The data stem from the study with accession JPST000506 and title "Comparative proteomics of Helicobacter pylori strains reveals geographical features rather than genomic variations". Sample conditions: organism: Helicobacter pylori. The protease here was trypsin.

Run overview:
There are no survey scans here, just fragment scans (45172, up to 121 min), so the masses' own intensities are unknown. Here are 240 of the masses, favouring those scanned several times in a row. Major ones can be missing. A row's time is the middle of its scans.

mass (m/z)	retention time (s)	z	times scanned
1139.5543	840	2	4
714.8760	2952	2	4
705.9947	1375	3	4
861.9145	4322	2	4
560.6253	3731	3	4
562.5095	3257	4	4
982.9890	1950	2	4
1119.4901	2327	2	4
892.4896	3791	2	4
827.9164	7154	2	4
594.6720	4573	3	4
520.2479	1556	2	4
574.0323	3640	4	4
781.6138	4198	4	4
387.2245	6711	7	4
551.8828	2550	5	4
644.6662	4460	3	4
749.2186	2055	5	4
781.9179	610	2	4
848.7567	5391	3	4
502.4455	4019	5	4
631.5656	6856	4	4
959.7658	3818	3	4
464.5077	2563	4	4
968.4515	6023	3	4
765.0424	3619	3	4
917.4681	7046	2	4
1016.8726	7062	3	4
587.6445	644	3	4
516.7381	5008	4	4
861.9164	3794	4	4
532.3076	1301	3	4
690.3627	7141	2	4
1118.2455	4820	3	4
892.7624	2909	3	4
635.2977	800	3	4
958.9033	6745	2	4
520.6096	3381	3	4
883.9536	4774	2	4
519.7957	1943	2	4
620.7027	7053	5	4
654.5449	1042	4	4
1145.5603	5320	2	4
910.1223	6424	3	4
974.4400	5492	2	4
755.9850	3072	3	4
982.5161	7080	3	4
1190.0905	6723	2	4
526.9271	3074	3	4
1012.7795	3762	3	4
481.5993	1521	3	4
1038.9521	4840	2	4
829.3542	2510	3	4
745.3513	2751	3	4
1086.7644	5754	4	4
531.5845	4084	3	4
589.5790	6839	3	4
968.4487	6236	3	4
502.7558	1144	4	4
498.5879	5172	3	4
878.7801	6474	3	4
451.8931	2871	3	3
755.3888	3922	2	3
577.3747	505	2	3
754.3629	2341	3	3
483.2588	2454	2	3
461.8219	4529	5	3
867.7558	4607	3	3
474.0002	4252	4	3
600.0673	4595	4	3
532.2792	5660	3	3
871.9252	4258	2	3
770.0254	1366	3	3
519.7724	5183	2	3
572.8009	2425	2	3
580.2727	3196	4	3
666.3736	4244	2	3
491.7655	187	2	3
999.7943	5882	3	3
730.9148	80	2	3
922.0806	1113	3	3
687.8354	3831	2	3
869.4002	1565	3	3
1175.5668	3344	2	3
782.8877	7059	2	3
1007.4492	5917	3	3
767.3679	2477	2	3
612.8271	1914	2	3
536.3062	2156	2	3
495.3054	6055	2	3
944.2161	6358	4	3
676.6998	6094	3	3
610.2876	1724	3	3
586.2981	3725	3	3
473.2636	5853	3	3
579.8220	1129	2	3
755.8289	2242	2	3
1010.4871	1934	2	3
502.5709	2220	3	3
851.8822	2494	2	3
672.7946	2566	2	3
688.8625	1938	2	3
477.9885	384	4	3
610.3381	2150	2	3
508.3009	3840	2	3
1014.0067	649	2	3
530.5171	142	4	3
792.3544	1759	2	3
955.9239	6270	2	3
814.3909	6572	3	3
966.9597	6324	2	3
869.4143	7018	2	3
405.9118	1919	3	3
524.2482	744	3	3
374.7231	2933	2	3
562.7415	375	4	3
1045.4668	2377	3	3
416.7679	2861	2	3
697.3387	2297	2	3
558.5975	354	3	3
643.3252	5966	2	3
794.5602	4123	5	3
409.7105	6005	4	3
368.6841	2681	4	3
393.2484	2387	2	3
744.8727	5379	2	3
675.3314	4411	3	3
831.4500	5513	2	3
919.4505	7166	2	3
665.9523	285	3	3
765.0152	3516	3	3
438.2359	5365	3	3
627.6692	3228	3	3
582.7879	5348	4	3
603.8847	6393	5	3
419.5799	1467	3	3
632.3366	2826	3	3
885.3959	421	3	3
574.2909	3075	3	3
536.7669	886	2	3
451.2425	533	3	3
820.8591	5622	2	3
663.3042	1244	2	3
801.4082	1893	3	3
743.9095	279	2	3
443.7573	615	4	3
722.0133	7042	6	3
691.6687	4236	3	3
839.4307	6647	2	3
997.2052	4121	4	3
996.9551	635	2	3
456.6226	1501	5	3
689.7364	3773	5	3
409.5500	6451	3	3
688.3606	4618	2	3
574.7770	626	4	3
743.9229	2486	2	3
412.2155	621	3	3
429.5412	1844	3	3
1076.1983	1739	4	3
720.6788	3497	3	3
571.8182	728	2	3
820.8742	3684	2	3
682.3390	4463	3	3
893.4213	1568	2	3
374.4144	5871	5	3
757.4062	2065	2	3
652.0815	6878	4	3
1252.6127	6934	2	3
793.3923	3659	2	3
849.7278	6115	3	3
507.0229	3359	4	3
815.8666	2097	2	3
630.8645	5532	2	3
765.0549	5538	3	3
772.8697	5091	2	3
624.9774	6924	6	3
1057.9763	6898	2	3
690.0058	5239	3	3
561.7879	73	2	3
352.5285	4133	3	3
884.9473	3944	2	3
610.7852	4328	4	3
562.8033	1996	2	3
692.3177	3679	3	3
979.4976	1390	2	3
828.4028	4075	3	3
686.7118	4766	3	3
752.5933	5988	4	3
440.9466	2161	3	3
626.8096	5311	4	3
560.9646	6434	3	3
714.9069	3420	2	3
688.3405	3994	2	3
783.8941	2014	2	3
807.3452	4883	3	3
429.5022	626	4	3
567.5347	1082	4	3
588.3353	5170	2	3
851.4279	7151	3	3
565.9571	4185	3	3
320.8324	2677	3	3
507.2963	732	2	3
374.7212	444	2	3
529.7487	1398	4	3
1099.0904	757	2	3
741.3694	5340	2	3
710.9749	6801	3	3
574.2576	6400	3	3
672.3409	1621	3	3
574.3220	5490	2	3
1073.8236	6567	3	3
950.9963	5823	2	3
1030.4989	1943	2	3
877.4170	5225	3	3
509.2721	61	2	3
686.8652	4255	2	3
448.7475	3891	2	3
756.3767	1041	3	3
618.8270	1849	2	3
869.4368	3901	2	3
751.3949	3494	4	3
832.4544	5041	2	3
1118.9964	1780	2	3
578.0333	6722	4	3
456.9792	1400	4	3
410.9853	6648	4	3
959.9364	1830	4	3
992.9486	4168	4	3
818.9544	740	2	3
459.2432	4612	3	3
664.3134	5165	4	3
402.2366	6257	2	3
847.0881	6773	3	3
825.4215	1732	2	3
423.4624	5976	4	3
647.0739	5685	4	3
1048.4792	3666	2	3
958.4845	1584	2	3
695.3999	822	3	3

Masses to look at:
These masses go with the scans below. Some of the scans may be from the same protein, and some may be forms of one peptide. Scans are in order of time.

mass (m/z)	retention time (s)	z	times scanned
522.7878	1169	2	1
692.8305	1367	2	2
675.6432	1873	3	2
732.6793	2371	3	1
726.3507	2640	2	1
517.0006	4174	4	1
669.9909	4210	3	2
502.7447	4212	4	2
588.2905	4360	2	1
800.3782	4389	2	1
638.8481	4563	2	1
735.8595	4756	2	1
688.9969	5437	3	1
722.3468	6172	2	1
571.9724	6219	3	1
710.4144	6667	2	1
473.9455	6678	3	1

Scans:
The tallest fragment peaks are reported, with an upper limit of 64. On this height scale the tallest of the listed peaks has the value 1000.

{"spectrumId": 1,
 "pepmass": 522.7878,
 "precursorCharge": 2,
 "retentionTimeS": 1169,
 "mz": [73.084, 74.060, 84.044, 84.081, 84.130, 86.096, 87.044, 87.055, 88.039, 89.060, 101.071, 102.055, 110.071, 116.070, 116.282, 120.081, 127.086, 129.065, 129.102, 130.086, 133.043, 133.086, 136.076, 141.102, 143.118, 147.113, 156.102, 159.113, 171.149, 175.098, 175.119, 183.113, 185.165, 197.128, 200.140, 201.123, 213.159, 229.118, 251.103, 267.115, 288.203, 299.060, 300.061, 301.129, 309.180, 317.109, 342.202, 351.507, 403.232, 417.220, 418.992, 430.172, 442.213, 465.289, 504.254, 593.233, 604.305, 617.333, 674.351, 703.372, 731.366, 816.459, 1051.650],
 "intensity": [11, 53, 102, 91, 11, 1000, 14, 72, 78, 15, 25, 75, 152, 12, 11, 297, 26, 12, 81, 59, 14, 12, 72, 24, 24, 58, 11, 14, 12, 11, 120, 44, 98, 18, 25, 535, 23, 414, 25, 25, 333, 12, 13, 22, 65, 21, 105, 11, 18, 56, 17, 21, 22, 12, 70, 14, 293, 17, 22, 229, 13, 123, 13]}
Annotated peaks:
175.119	y1
288.203	y2
403.232	y3
604.305	y5
703.372	y6
816.459	y7
229.118	b2
342.202	b3
88.039	a1
201.123	a2
185.165	int LV-28
213.159	int LV
317.109	int SND
86.096	immonium L/I
87.055	immonium N
Putative IDs:
1) DLLVSNDIR: 99%
From: Uncharacterized protein (EGW01_07410, A0A3N5CIB8)
Probable second peptide in the scan: YHEYPFNLSGGQR/3 at m/z 523.25, with b2 301.129, y4 417.220, b3 430.172, y5 504.254, b4 593.233, y6 617.333

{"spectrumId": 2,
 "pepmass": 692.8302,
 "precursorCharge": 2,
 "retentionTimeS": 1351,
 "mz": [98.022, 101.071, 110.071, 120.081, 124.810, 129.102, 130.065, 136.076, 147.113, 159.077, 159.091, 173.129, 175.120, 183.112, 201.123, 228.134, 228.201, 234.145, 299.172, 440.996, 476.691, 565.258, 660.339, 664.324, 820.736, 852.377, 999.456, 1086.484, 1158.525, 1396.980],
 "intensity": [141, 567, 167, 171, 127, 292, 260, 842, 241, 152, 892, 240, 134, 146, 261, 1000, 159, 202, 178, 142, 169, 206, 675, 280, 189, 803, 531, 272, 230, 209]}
Annotated peaks:
175.120	y1
565.258	y5
664.324	y6
852.377	y8
999.456	y9
1086.484	y10
228.134	b2
299.172	b3
120.081	immonium F
Putative IDs:
1) LNASFGMVSESSR: 99%
From: Uncharacterized protein (B0X64_07950, A0A2A6Y5V1)

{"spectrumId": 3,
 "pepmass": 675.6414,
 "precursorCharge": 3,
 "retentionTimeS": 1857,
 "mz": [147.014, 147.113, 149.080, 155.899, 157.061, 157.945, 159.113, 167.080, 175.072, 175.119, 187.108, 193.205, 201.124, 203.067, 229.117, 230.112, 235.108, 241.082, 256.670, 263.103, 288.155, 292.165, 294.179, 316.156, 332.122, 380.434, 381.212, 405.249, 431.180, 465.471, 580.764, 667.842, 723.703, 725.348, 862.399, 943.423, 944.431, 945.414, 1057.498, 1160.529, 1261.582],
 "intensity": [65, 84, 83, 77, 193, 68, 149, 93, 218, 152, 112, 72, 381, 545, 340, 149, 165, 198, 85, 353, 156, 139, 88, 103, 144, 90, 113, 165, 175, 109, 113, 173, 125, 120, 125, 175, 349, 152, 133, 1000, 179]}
Annotated peaks:
147.113	y1
294.179	y2
381.212	y3
725.348	y6
862.399	y7
1160.529	y10
580.764	y10^2
1261.582	y11
203.067	b2
316.156	b3
431.180	b4
944.431	b9-18
175.072	a2
288.155	a3
159.113	int SV-28
187.108	int SV
201.124	int VT
229.117	int DI
235.108	int FS
263.103	int DF
Putative IDs:
1) SDIDFSVTPSNHNTESFK: 90%
From: Uncharacterized protein (EGW01_07410, A0A3N5CIB8)

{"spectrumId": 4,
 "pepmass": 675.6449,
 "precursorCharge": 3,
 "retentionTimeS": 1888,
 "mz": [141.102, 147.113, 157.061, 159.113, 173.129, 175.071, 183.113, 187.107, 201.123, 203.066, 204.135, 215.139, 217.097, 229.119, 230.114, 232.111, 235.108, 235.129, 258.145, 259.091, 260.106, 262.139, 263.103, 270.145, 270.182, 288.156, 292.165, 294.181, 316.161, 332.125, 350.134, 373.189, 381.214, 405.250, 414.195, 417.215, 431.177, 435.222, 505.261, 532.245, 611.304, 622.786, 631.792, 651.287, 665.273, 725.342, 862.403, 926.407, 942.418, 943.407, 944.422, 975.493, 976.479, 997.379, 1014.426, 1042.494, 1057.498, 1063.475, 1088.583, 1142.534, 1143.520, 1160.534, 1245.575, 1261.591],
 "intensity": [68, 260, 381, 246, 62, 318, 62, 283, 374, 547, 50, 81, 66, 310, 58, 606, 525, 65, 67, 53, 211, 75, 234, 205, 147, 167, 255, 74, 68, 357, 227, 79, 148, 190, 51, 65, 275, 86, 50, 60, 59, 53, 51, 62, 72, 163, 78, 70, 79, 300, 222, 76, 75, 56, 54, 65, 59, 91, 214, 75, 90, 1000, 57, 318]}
The same precursor as scan 3. The peaks in common include that scan's b4, y1, y2, y3, y6, y7, y10 and y11.
Annotated peaks:
147.113	y1
294.181	y2
381.214	y3
611.304	y5
725.342	y6
862.403	y7
1063.475	y9
532.245	y9^2
1160.534	y10
1261.591	y11
203.066	b2
431.177	b4
665.273	b6
1142.534	y10-18
1143.520	y10-17
622.786	y11-17^2
175.071	a2
288.156	a3
332.125	int DFS-18
350.134	int DFS
435.222	int FSVT
651.287	int PSNHNT
Putative IDs:
1) SDIDFSVTPSNHNTESFK: 99%
From: Uncharacterized protein (EGW01_07410, A0A3N5CIB8)

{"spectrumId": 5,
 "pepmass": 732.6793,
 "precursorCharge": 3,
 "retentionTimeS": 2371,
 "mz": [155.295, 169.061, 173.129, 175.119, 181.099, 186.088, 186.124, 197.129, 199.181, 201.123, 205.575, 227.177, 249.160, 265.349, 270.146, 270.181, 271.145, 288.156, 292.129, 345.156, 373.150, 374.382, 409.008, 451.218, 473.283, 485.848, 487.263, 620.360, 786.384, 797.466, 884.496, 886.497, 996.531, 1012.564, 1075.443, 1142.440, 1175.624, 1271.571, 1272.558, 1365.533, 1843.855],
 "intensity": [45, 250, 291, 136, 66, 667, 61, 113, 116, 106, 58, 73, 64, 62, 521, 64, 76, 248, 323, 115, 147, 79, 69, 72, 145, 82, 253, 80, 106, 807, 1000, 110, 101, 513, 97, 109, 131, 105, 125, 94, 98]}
Annotated peaks: -
Putative IDs: none found

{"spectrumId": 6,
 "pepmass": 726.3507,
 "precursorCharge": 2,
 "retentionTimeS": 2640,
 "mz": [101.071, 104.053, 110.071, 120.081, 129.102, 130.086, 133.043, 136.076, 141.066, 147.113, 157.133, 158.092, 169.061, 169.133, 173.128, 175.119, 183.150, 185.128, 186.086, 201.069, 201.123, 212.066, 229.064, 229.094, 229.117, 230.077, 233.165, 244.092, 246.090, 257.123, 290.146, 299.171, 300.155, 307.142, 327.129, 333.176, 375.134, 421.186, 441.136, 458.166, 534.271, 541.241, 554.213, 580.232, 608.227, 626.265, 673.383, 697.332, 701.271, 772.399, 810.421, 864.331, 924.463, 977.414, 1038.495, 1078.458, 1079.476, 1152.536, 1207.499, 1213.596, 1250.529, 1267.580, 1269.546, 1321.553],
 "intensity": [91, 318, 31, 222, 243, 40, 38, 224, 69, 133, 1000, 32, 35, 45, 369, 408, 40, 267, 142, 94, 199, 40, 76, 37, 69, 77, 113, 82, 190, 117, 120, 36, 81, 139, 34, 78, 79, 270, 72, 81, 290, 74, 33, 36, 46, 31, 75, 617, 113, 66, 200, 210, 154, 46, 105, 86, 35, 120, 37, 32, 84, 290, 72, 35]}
Annotated peaks:
175.119	y1
290.146	y2
421.186	y3
534.271	y4
697.332	y5
810.421	y6
924.463	y7
1038.495	y8
1152.536	y9
1267.580	y10
185.128	b2
300.155	b3
158.092	y1-17
157.133	a2
201.123	int ID-28
229.094	int NN
229.117	int ID
230.077	int DN
458.166	int DNNN
104.053	immonium M
136.076	immonium Y
Putative IDs:
1) AIDNNNIYLMDR: 99%
From: Uncharacterized protein (B0X64_07950, A0A2A6Y5V1)
Probable second peptide in the scan: MNETLYC[Carbamidomethyl]SFC[Carbamidomethyl]K/2 at m/z 726.80, with y1 147.113, b2 246.090, y2 307.142, b3 375.134, y4 541.241, y5 701.271, y10 1321.553

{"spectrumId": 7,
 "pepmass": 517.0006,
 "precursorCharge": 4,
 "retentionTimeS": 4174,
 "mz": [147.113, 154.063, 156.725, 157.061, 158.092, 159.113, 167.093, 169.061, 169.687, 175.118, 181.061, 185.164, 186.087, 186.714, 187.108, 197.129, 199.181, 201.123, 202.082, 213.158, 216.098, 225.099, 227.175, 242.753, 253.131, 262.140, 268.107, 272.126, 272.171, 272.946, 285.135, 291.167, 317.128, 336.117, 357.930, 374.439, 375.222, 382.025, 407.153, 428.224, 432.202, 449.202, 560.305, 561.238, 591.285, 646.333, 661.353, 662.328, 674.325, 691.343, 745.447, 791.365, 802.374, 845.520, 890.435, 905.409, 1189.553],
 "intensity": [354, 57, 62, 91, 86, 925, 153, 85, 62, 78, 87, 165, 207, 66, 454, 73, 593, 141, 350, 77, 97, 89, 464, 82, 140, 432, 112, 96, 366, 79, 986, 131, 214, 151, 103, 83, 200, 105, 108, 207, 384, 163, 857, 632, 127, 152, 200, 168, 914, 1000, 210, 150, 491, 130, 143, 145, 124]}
Annotated peaks:
147.113	y1
428.224	y3
591.285	y4
662.328	y5
791.365	y6
905.409	y7
285.135	b2
432.202	b3
561.238	b4
674.325	b5
272.126	b4-18^2
646.333	a5
Putative IDs:
1) FHFEIISNATNEAYH[Carbamidomethyl]SK: 50%
2) FHFEIISNATNEAYHSK[Carbamidomethyl]: 15%
From: Malonyl CoA-acyl carrier protein transacylase (fabD, A0AAW8XGY9), if the peptide is right

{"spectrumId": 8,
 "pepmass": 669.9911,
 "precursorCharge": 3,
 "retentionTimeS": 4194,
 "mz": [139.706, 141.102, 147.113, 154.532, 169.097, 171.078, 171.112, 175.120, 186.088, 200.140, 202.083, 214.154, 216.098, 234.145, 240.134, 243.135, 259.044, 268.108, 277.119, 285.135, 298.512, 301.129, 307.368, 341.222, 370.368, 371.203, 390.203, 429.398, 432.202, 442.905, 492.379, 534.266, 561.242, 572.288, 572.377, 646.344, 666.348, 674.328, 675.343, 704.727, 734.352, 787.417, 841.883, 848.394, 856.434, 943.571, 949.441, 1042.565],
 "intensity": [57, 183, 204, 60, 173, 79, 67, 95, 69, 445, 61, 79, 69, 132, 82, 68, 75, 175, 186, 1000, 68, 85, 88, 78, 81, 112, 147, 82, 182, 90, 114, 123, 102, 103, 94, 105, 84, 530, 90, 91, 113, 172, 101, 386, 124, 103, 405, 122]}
Annotated peaks:
147.113	y1
234.145	y2
371.203	y3
534.266	y4
734.352	y6
848.394	y7
949.441	y8
285.135	b2
432.202	b3
561.242	b4
674.328	b5
787.417	b6
856.434	b7-18
186.088	int NA
202.083	int SN
216.098	int TN
243.135	int EI
277.119	int FE
301.129	int YH
390.203	int FEI
Putative IDs:
1) FHFEIISNATNEAYHSK: 99%
From: Malonyl CoA-acyl carrier protein transacylase (fabD, A0AAW8XGY9)

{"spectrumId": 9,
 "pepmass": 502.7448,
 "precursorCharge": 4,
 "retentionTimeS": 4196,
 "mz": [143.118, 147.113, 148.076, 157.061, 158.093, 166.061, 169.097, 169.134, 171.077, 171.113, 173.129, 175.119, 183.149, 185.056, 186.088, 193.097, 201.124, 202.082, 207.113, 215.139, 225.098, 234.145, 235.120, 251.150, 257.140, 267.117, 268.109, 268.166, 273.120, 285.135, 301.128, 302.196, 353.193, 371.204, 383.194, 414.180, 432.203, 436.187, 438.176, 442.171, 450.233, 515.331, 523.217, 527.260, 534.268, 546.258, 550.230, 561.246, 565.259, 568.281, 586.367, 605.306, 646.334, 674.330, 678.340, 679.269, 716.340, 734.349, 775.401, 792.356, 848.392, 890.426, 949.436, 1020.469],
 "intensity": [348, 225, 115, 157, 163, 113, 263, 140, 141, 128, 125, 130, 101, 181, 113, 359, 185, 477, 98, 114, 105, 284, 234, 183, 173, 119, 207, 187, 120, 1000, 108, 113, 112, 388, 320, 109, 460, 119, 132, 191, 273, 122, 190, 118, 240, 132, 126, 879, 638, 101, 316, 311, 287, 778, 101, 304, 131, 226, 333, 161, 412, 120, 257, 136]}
Same neutral mass as scan 8, in a different charge state and at about the same time. Recurring here: scan 8's b5, y1, y2, y3, y4, y6, y7 and y8.
Annotated peaks:
147.113	y1
234.145	y2
371.204	y3
534.268	y4
605.306	y5
734.349	y6
848.392	y7
949.436	y8
1020.469	y9
285.135	b2
432.203	b3
561.246	b4
674.330	b5
353.193	y3-18
716.340	y6-18
257.140	a2
646.334	a5
158.093	int NA-28
173.129	int IS-28
186.088	int NA
201.124	int IS
202.082	int SN
225.098	int HS
273.120	int SNA
301.128	int YH
414.180	int HFE
527.260	int HFEI
Putative IDs:
1) FHFEIISNATNEAYHSK: 99%
From: Malonyl CoA-acyl carrier protein transacylase (fabD, A0AAW8XGY9)

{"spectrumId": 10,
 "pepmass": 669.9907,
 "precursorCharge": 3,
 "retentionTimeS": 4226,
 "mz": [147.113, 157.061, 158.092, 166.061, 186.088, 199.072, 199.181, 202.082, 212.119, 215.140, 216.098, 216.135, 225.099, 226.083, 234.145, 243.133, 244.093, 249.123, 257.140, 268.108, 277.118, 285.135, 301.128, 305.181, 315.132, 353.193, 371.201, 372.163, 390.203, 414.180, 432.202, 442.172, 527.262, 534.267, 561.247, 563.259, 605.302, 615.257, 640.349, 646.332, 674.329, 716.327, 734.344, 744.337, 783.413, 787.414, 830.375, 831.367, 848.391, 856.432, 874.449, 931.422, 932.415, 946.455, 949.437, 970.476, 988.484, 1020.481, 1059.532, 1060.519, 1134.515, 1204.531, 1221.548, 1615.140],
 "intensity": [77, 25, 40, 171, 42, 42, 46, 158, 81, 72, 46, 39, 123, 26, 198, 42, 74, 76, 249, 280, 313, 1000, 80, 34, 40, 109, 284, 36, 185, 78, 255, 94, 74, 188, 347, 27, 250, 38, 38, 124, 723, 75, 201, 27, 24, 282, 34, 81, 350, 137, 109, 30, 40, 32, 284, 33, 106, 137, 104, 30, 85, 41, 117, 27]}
The same neutral mass as scan 9, at another charge and at about the same time. Shared peaks include scan 9's y2, y3, y4, y5, y6, y7, y8 and y9.
Annotated peaks:
147.113	y1
234.145	y2
371.201	y3
534.267	y4
605.302	y5
734.344	y6
848.391	y7
949.437	y8
1020.481	y9
1134.515	y10
1221.548	y11
285.135	b2
432.202	b3
561.247	b4
674.329	b5
787.414	b6
874.449	b7
988.484	b8
1059.532	b9
931.422	b16^2
216.135	y2-18
353.193	y3-18
716.327	y6-18
830.375	y7-18
831.367	y7-17
932.415	y8-17
1204.531	y11-17
856.432	b7-18
970.476	b8-18
257.140	a2
646.332	a5
158.092	int NA-28
186.088	int NA
202.082	int SN
215.140	int EI-28
216.098	int TN
225.099	int HS
226.083	int NE-18
243.133	int EI
244.093	int NE
249.123	int FE-28
277.118	int FE
301.128	int YH
315.132	int NEA
372.163	int AYH
390.203	int FEI
527.262	int HFEI
Putative IDs:
1) FHFEIISNATNEAYHSK: 99%
From: Malonyl CoA-acyl carrier protein transacylase (fabD, A0AAW8XGY9)

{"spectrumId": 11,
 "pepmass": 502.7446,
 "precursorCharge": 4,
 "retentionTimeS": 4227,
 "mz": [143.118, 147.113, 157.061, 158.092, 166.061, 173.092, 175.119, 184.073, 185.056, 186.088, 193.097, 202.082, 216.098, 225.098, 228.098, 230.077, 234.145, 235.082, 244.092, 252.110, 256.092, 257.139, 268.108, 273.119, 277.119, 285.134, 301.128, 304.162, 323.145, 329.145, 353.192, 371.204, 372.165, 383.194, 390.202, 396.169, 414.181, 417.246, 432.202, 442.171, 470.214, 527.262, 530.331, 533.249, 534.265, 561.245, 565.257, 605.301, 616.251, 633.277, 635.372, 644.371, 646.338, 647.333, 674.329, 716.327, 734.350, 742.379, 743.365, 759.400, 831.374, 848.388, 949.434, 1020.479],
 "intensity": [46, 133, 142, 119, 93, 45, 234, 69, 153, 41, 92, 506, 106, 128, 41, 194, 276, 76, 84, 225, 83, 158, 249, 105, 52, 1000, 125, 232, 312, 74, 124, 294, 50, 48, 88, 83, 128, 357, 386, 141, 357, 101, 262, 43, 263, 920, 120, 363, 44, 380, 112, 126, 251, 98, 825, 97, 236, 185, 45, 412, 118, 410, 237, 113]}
The same precursor as scan 9. The peaks in common include that scan's y2, y3, y4, y5, y6, y7, y8 and y9.
Annotated peaks:
147.113	y1
234.145	y2
371.204	y3
534.265	y4
605.301	y5
734.350	y6
848.388	y7
949.434	y8
1020.479	y9
285.134	b2
432.202	b3
561.245	b4
674.329	b5
353.192	y3-18
257.139	a2
533.249	a4
646.338	a5
158.092	int NA-28
173.092	int AT
184.073	int SN-18
186.088	int NA
202.082	int SN
216.098	int TN
225.098	int HS
244.092	int NE
273.119	int SNA
277.119	int FE
301.128	int YH
372.165	int AYH
390.202	int FEI
527.262	int HFEI
Putative IDs:
1) FHFEIISNATNEAYHSK: 99%
From: Malonyl CoA-acyl carrier protein transacylase (fabD, A0AAW8XGY9)

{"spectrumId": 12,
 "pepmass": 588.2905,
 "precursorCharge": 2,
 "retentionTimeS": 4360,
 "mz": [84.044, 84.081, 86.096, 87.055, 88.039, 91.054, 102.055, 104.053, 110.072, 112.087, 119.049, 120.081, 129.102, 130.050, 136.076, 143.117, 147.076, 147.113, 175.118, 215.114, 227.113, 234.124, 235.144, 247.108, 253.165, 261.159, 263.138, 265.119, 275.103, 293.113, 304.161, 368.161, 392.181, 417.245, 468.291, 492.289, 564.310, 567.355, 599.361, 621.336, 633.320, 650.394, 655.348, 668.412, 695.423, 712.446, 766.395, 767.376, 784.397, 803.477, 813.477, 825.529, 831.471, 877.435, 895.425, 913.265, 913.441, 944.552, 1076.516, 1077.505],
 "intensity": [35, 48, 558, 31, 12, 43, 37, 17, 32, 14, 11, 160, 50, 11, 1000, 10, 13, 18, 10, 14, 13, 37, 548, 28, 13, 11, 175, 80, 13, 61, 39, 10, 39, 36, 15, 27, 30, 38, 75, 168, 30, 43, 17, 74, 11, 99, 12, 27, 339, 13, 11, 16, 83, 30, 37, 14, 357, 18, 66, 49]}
Annotated peaks:
304.161	y2
417.245	y3
564.310	y4
621.336	y5
784.397	y6
913.441	y7
263.138	b2
392.181	b3
130.050	y1-18
767.376	y6-17
895.425	y7-18
235.144	a2
261.159	int FL
265.119	int YE-28
275.103	int YE-18
293.113	int YE
368.161	int YGF
84.044	immonium E-18
86.096	immonium L/I
102.055	immonium E
112.087	immonium R-17
120.081	immonium F
136.076	immonium Y
Putative IDs:
1) VYEYGFLRE: 99%
From: Uncharacterized protein (EGW01_07410, A0A3N5CIB8)

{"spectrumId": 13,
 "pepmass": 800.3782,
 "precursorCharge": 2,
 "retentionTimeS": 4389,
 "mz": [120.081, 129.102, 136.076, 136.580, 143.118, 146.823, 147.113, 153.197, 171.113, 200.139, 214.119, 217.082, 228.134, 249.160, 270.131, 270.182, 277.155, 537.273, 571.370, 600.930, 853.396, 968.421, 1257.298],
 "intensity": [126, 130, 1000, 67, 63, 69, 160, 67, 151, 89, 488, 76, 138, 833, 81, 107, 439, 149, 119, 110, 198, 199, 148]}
Annotated peaks:
147.113	y1
537.273	y4
853.396	y7
968.421	y8
277.155	b2
129.102	y1-18
249.160	a2
200.139	int LN-28
228.134	int LN
120.081	immonium F
136.076	immonium Y
Putative IDs:
1) YLLNGADGMQFNEK: 90%
From: Uncharacterized protein (B0X64_07950, A0A2A6Y5V1)

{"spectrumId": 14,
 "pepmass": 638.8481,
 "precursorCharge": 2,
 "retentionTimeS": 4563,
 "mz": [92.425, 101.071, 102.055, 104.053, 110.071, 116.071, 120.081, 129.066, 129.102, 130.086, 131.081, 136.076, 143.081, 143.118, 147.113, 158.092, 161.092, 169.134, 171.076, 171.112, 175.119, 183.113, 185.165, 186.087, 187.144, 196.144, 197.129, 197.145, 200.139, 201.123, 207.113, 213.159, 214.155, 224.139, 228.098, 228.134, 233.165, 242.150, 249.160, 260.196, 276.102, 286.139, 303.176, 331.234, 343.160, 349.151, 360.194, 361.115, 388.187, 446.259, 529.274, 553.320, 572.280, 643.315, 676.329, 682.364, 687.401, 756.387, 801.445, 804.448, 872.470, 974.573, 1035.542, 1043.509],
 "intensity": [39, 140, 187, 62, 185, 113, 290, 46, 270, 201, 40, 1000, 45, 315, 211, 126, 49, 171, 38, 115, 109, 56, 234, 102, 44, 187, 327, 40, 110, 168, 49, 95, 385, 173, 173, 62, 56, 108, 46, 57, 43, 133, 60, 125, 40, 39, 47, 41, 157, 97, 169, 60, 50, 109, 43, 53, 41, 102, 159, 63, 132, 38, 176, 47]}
Annotated peaks:
147.113	y1
260.196	y2
331.234	y3
446.259	y4
687.401	y6
801.445	y7
872.470	y8
1035.542	y9
242.150	b2
129.102	y1-18
130.086	y1-17
224.139	b2-18
388.187	b3-17
572.280	b5-18
101.071	a1
214.155	a2
349.151	int YAN
136.076	immonium Y
Putative IDs:
1) QLYANLQDALK: 99%
From: Uncharacterized protein (EGW01_07410, A0A3N5CIB8)

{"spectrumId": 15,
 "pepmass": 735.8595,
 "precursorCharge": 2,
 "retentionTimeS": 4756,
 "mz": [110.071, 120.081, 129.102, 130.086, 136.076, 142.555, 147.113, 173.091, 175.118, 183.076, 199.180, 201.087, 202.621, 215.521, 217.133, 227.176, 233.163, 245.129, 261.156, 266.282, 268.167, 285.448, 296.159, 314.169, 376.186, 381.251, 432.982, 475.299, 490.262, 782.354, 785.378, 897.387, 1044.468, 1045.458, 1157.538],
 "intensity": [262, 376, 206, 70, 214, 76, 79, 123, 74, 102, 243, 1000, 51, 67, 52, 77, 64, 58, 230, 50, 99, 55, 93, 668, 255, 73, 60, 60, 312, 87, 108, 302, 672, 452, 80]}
Annotated peaks:
147.113	y1
261.156	y2
490.262	y4
782.354	y6
897.387	y7
1044.468	y8
1157.538	y9
201.087	b2
314.169	b3
129.102	y1-18
130.086	y1-17
183.076	b2-18
296.159	b3-18
173.091	a2
199.180	int LI-28
227.176	int LI
376.186	int IFD
120.081	immonium F
136.076	immonium Y
Putative IDs:
1) EALIFDYETQNK: 99%
From: Uncharacterized protein (EGW01_07410, A0A3N5CIB8)

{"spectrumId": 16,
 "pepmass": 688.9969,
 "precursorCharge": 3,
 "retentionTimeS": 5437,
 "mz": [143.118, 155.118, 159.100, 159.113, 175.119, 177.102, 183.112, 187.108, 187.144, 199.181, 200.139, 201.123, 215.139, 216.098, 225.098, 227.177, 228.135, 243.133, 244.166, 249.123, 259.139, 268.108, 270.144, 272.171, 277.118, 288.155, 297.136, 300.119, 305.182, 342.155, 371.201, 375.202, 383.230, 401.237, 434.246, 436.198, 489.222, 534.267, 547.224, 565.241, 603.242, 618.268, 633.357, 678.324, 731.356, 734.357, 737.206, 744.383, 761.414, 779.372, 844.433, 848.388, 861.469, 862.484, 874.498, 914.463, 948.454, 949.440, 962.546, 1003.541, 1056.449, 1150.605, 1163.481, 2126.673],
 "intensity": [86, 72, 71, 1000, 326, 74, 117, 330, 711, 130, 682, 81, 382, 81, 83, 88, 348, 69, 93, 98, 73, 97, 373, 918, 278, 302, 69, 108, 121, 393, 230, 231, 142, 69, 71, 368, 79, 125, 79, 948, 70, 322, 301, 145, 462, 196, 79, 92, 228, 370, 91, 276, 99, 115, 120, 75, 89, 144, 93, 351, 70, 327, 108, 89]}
Annotated peaks:
371.201	y3
534.267	y4
734.357	y6
848.388	y7
949.440	y8
342.155	b2
489.222	b3
618.268	b4
731.356	b5
844.433	b6
177.102	a1
Putative IDs:
1) [Carbamidomethyl]-FHFEIISNATNEAYHSK: 35%
2) FH[Carbamidomethyl]FEIISNATNEAYHSK: 35%
From: Malonyl CoA-acyl carrier protein transacylase (fabD, A0AAW8XGY9), if the peptide is right

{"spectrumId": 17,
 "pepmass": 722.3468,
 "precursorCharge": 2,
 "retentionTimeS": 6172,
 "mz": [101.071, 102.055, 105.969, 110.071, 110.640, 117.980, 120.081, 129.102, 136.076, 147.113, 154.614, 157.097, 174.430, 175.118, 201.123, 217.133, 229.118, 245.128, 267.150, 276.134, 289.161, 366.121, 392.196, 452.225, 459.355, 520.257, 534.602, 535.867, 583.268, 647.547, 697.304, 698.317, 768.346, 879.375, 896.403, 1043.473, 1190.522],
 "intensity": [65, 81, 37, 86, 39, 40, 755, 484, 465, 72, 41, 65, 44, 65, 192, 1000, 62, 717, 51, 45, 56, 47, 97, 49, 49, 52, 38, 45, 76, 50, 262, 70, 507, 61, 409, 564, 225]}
Annotated peaks:
175.118	y1
289.161	y2
452.225	y3
583.268	y4
697.304	y5
768.346	y6
896.403	y7
1043.473	y8
1190.522	y9
157.097	b2
879.375	y7-17
129.102	a2
217.133	int PF-28
245.128	int PF
276.134	int FQ
392.196	int PFF
520.257	int PFFQ
101.071	immonium Q
120.081	immonium F
136.076	immonium Y
Putative IDs:
1) GVPFFQANMYNR: 99%
From: Uncharacterized protein (B0X64_07950, A0A2A6Y5V1)

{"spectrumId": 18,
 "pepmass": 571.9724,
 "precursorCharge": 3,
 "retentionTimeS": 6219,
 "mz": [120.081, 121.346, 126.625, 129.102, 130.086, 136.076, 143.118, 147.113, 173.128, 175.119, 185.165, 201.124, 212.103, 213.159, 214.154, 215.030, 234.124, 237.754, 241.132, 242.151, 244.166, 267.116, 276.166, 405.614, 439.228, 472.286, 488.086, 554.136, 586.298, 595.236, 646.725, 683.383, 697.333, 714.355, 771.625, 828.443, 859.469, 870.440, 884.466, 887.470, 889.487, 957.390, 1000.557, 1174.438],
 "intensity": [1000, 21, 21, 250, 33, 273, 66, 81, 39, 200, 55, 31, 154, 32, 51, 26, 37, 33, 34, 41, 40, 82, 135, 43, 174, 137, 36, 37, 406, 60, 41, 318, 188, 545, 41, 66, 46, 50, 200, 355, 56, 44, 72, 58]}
Annotated peaks:
175.119	y1
276.166	y2
439.228	y3
586.298	y4
714.355	y5
884.466	y7
472.286	b4
683.383	b6
887.470	b8
1000.557	b9
697.333	y5-17
241.132	b2-17
870.440	b8-17
212.103	int PN
214.154	int IQ-28
242.151	int IQ
120.081	immonium F
136.076	immonium Y
Putative IDs:
1) TRLTPNFGIQFYTR: 99%
From: Uncharacterized protein (B0X64_07950, A0A2A6Y5V1)

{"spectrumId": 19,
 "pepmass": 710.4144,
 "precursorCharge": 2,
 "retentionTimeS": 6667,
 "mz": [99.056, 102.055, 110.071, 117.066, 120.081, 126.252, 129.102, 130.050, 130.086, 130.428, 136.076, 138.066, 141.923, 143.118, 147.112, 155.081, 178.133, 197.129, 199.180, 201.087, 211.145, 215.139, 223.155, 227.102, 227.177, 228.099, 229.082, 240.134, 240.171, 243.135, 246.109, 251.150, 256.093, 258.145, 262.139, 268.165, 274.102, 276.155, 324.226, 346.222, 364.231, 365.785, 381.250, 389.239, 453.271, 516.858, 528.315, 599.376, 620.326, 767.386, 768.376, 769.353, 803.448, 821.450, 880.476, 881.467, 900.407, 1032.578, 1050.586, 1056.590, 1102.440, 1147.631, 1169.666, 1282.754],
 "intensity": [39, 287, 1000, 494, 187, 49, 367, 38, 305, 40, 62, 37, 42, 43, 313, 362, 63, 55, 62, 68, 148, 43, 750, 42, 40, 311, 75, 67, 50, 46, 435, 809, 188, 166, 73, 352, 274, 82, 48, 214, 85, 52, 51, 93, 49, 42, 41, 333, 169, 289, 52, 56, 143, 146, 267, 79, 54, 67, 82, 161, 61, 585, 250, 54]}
Annotated peaks:
147.112	y1
276.155	y2
389.239	y3
599.376	y5
1056.590	y9
1169.666	y10
1282.754	y11
251.150	b2
364.231	b3
821.450	b7
129.102	y1-18
130.086	y1-17
258.145	y2-18
346.222	b3-18
803.448	b7-18
223.155	a2
197.129	int LT-18
199.180	int LL-28
211.145	int PL
215.139	int LT
227.177	int LL
243.135	int EL
324.226	int PLL
453.271	int PLLE
102.055	immonium E
110.071	immonium H
Putative IDs:
1) HLLNELTPLLEK: 99%
From: Uncharacterized protein (EGW01_07410, A0A3N5CIB8)

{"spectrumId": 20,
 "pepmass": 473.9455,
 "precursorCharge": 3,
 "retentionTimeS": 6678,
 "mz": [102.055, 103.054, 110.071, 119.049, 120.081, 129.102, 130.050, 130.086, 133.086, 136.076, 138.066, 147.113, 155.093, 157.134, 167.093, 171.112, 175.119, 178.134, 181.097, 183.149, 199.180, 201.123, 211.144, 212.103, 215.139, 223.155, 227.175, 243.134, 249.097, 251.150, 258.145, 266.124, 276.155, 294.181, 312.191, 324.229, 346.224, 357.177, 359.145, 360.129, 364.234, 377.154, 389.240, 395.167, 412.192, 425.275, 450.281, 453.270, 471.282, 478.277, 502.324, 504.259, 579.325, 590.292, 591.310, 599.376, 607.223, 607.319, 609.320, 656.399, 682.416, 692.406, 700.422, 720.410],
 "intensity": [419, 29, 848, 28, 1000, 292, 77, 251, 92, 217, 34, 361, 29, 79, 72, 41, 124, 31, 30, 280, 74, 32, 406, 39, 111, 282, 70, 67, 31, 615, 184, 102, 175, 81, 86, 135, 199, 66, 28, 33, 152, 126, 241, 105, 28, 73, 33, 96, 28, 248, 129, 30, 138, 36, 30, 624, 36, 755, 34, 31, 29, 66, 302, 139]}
Same neutral mass as scan 19, at another charge and at about the same time. Shared peaks include that scan's b2, b3, y1, y2, y3 and y5.
Annotated peaks:
147.113	y1
276.155	y2
389.240	y3
502.324	y4
599.376	y5
700.422	y6
251.150	b2
364.234	b3
478.277	b4
607.319	b5
720.410	b6
129.102	y1-18
130.086	y1-17
258.145	y2-18
682.416	y6-18
346.224	b3-18
590.292	b5-17
223.155	a2
450.281	a4
579.325	a5
692.406	a6
183.149	int PL-28
199.180	int LL-28
211.144	int PL
215.139	int LT
227.175	int LL
243.134	int EL
294.181	int LTP-18
312.191	int LTP
324.229	int PLL
357.177	int LNE
425.275	int LTPL
453.270	int PLLE
102.055	immonium E
110.071	immonium H
Putative IDs:
1) HLLNELTPLLEK: 99%
From: Uncharacterized protein (EGW01_07410, A0A3N5CIB8)

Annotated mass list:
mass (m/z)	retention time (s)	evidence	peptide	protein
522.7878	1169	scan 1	DLLVSNDIR	Uncharacterized protein (A0A3N5CIB8)
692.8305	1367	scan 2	LNASFGMVSESSR	Uncharacterized protein (A0A2A6Y5V1)
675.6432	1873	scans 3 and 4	SDIDFSVTPSNHNTESFK	Uncharacterized protein (A0A3N5CIB8)
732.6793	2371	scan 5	unknown	-
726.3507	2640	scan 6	AIDNNNIYLMDR	Uncharacterized protein (A0A2A6Y5V1)
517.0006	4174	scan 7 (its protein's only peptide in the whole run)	FHFEIISNATNEAYH[Carbamidomethyl]SK (uncertain)	fabD, if the peptide is right (rests on one peptide)
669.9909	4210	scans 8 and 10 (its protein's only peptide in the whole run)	FHFEIISNATNEAYHSK	fabD (rests on one peptide)
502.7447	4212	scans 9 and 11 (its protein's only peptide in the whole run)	FHFEIISNATNEAYHSK	fabD (rests on one peptide)
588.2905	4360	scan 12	VYEYGFLRE	Uncharacterized protein (A0A3N5CIB8)
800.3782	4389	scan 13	YLLNGADGMQFNEK	Uncharacterized protein (A0A2A6Y5V1)
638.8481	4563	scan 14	QLYANLQDALK	Uncharacterized protein (A0A3N5CIB8)
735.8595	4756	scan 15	EALIFDYETQNK	Uncharacterized protein (A0A3N5CIB8)
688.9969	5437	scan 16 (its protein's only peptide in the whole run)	[Carbamidomethyl]-FHFEIISNATNEAYHSK (only a guess)	fabD, if the peptide is right (rests on one peptide)
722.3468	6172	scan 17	GVPFFQANMYNR	Uncharacterized protein (A0A2A6Y5V1)
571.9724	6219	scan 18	TRLTPNFGIQFYTR	Uncharacterized protein (A0A2A6Y5V1)
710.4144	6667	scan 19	HLLNELTPLLEK	Uncharacterized protein (A0A3N5CIB8)
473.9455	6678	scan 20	HLLNELTPLLEK	Uncharacterized protein (A0A3N5CIB8)

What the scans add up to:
- Scans 1, 3, 4, 12, 14, 15, 19 and 20: 6 peptides of Uncharacterized protein (EGW01_07410, A0A3N5CIB8). These scans cover residues 112-153, 286-294, 797-807 and 817-825 of its 825 residues.
- Scans 2, 6, 13, 17 and 18: 5 peptides of Uncharacterized protein (B0X64_07950, A0A2A6Y5V1). These scans cover residues 57-70, 222-235, 237-248, 269-281 and 347-358 of its 416 residues.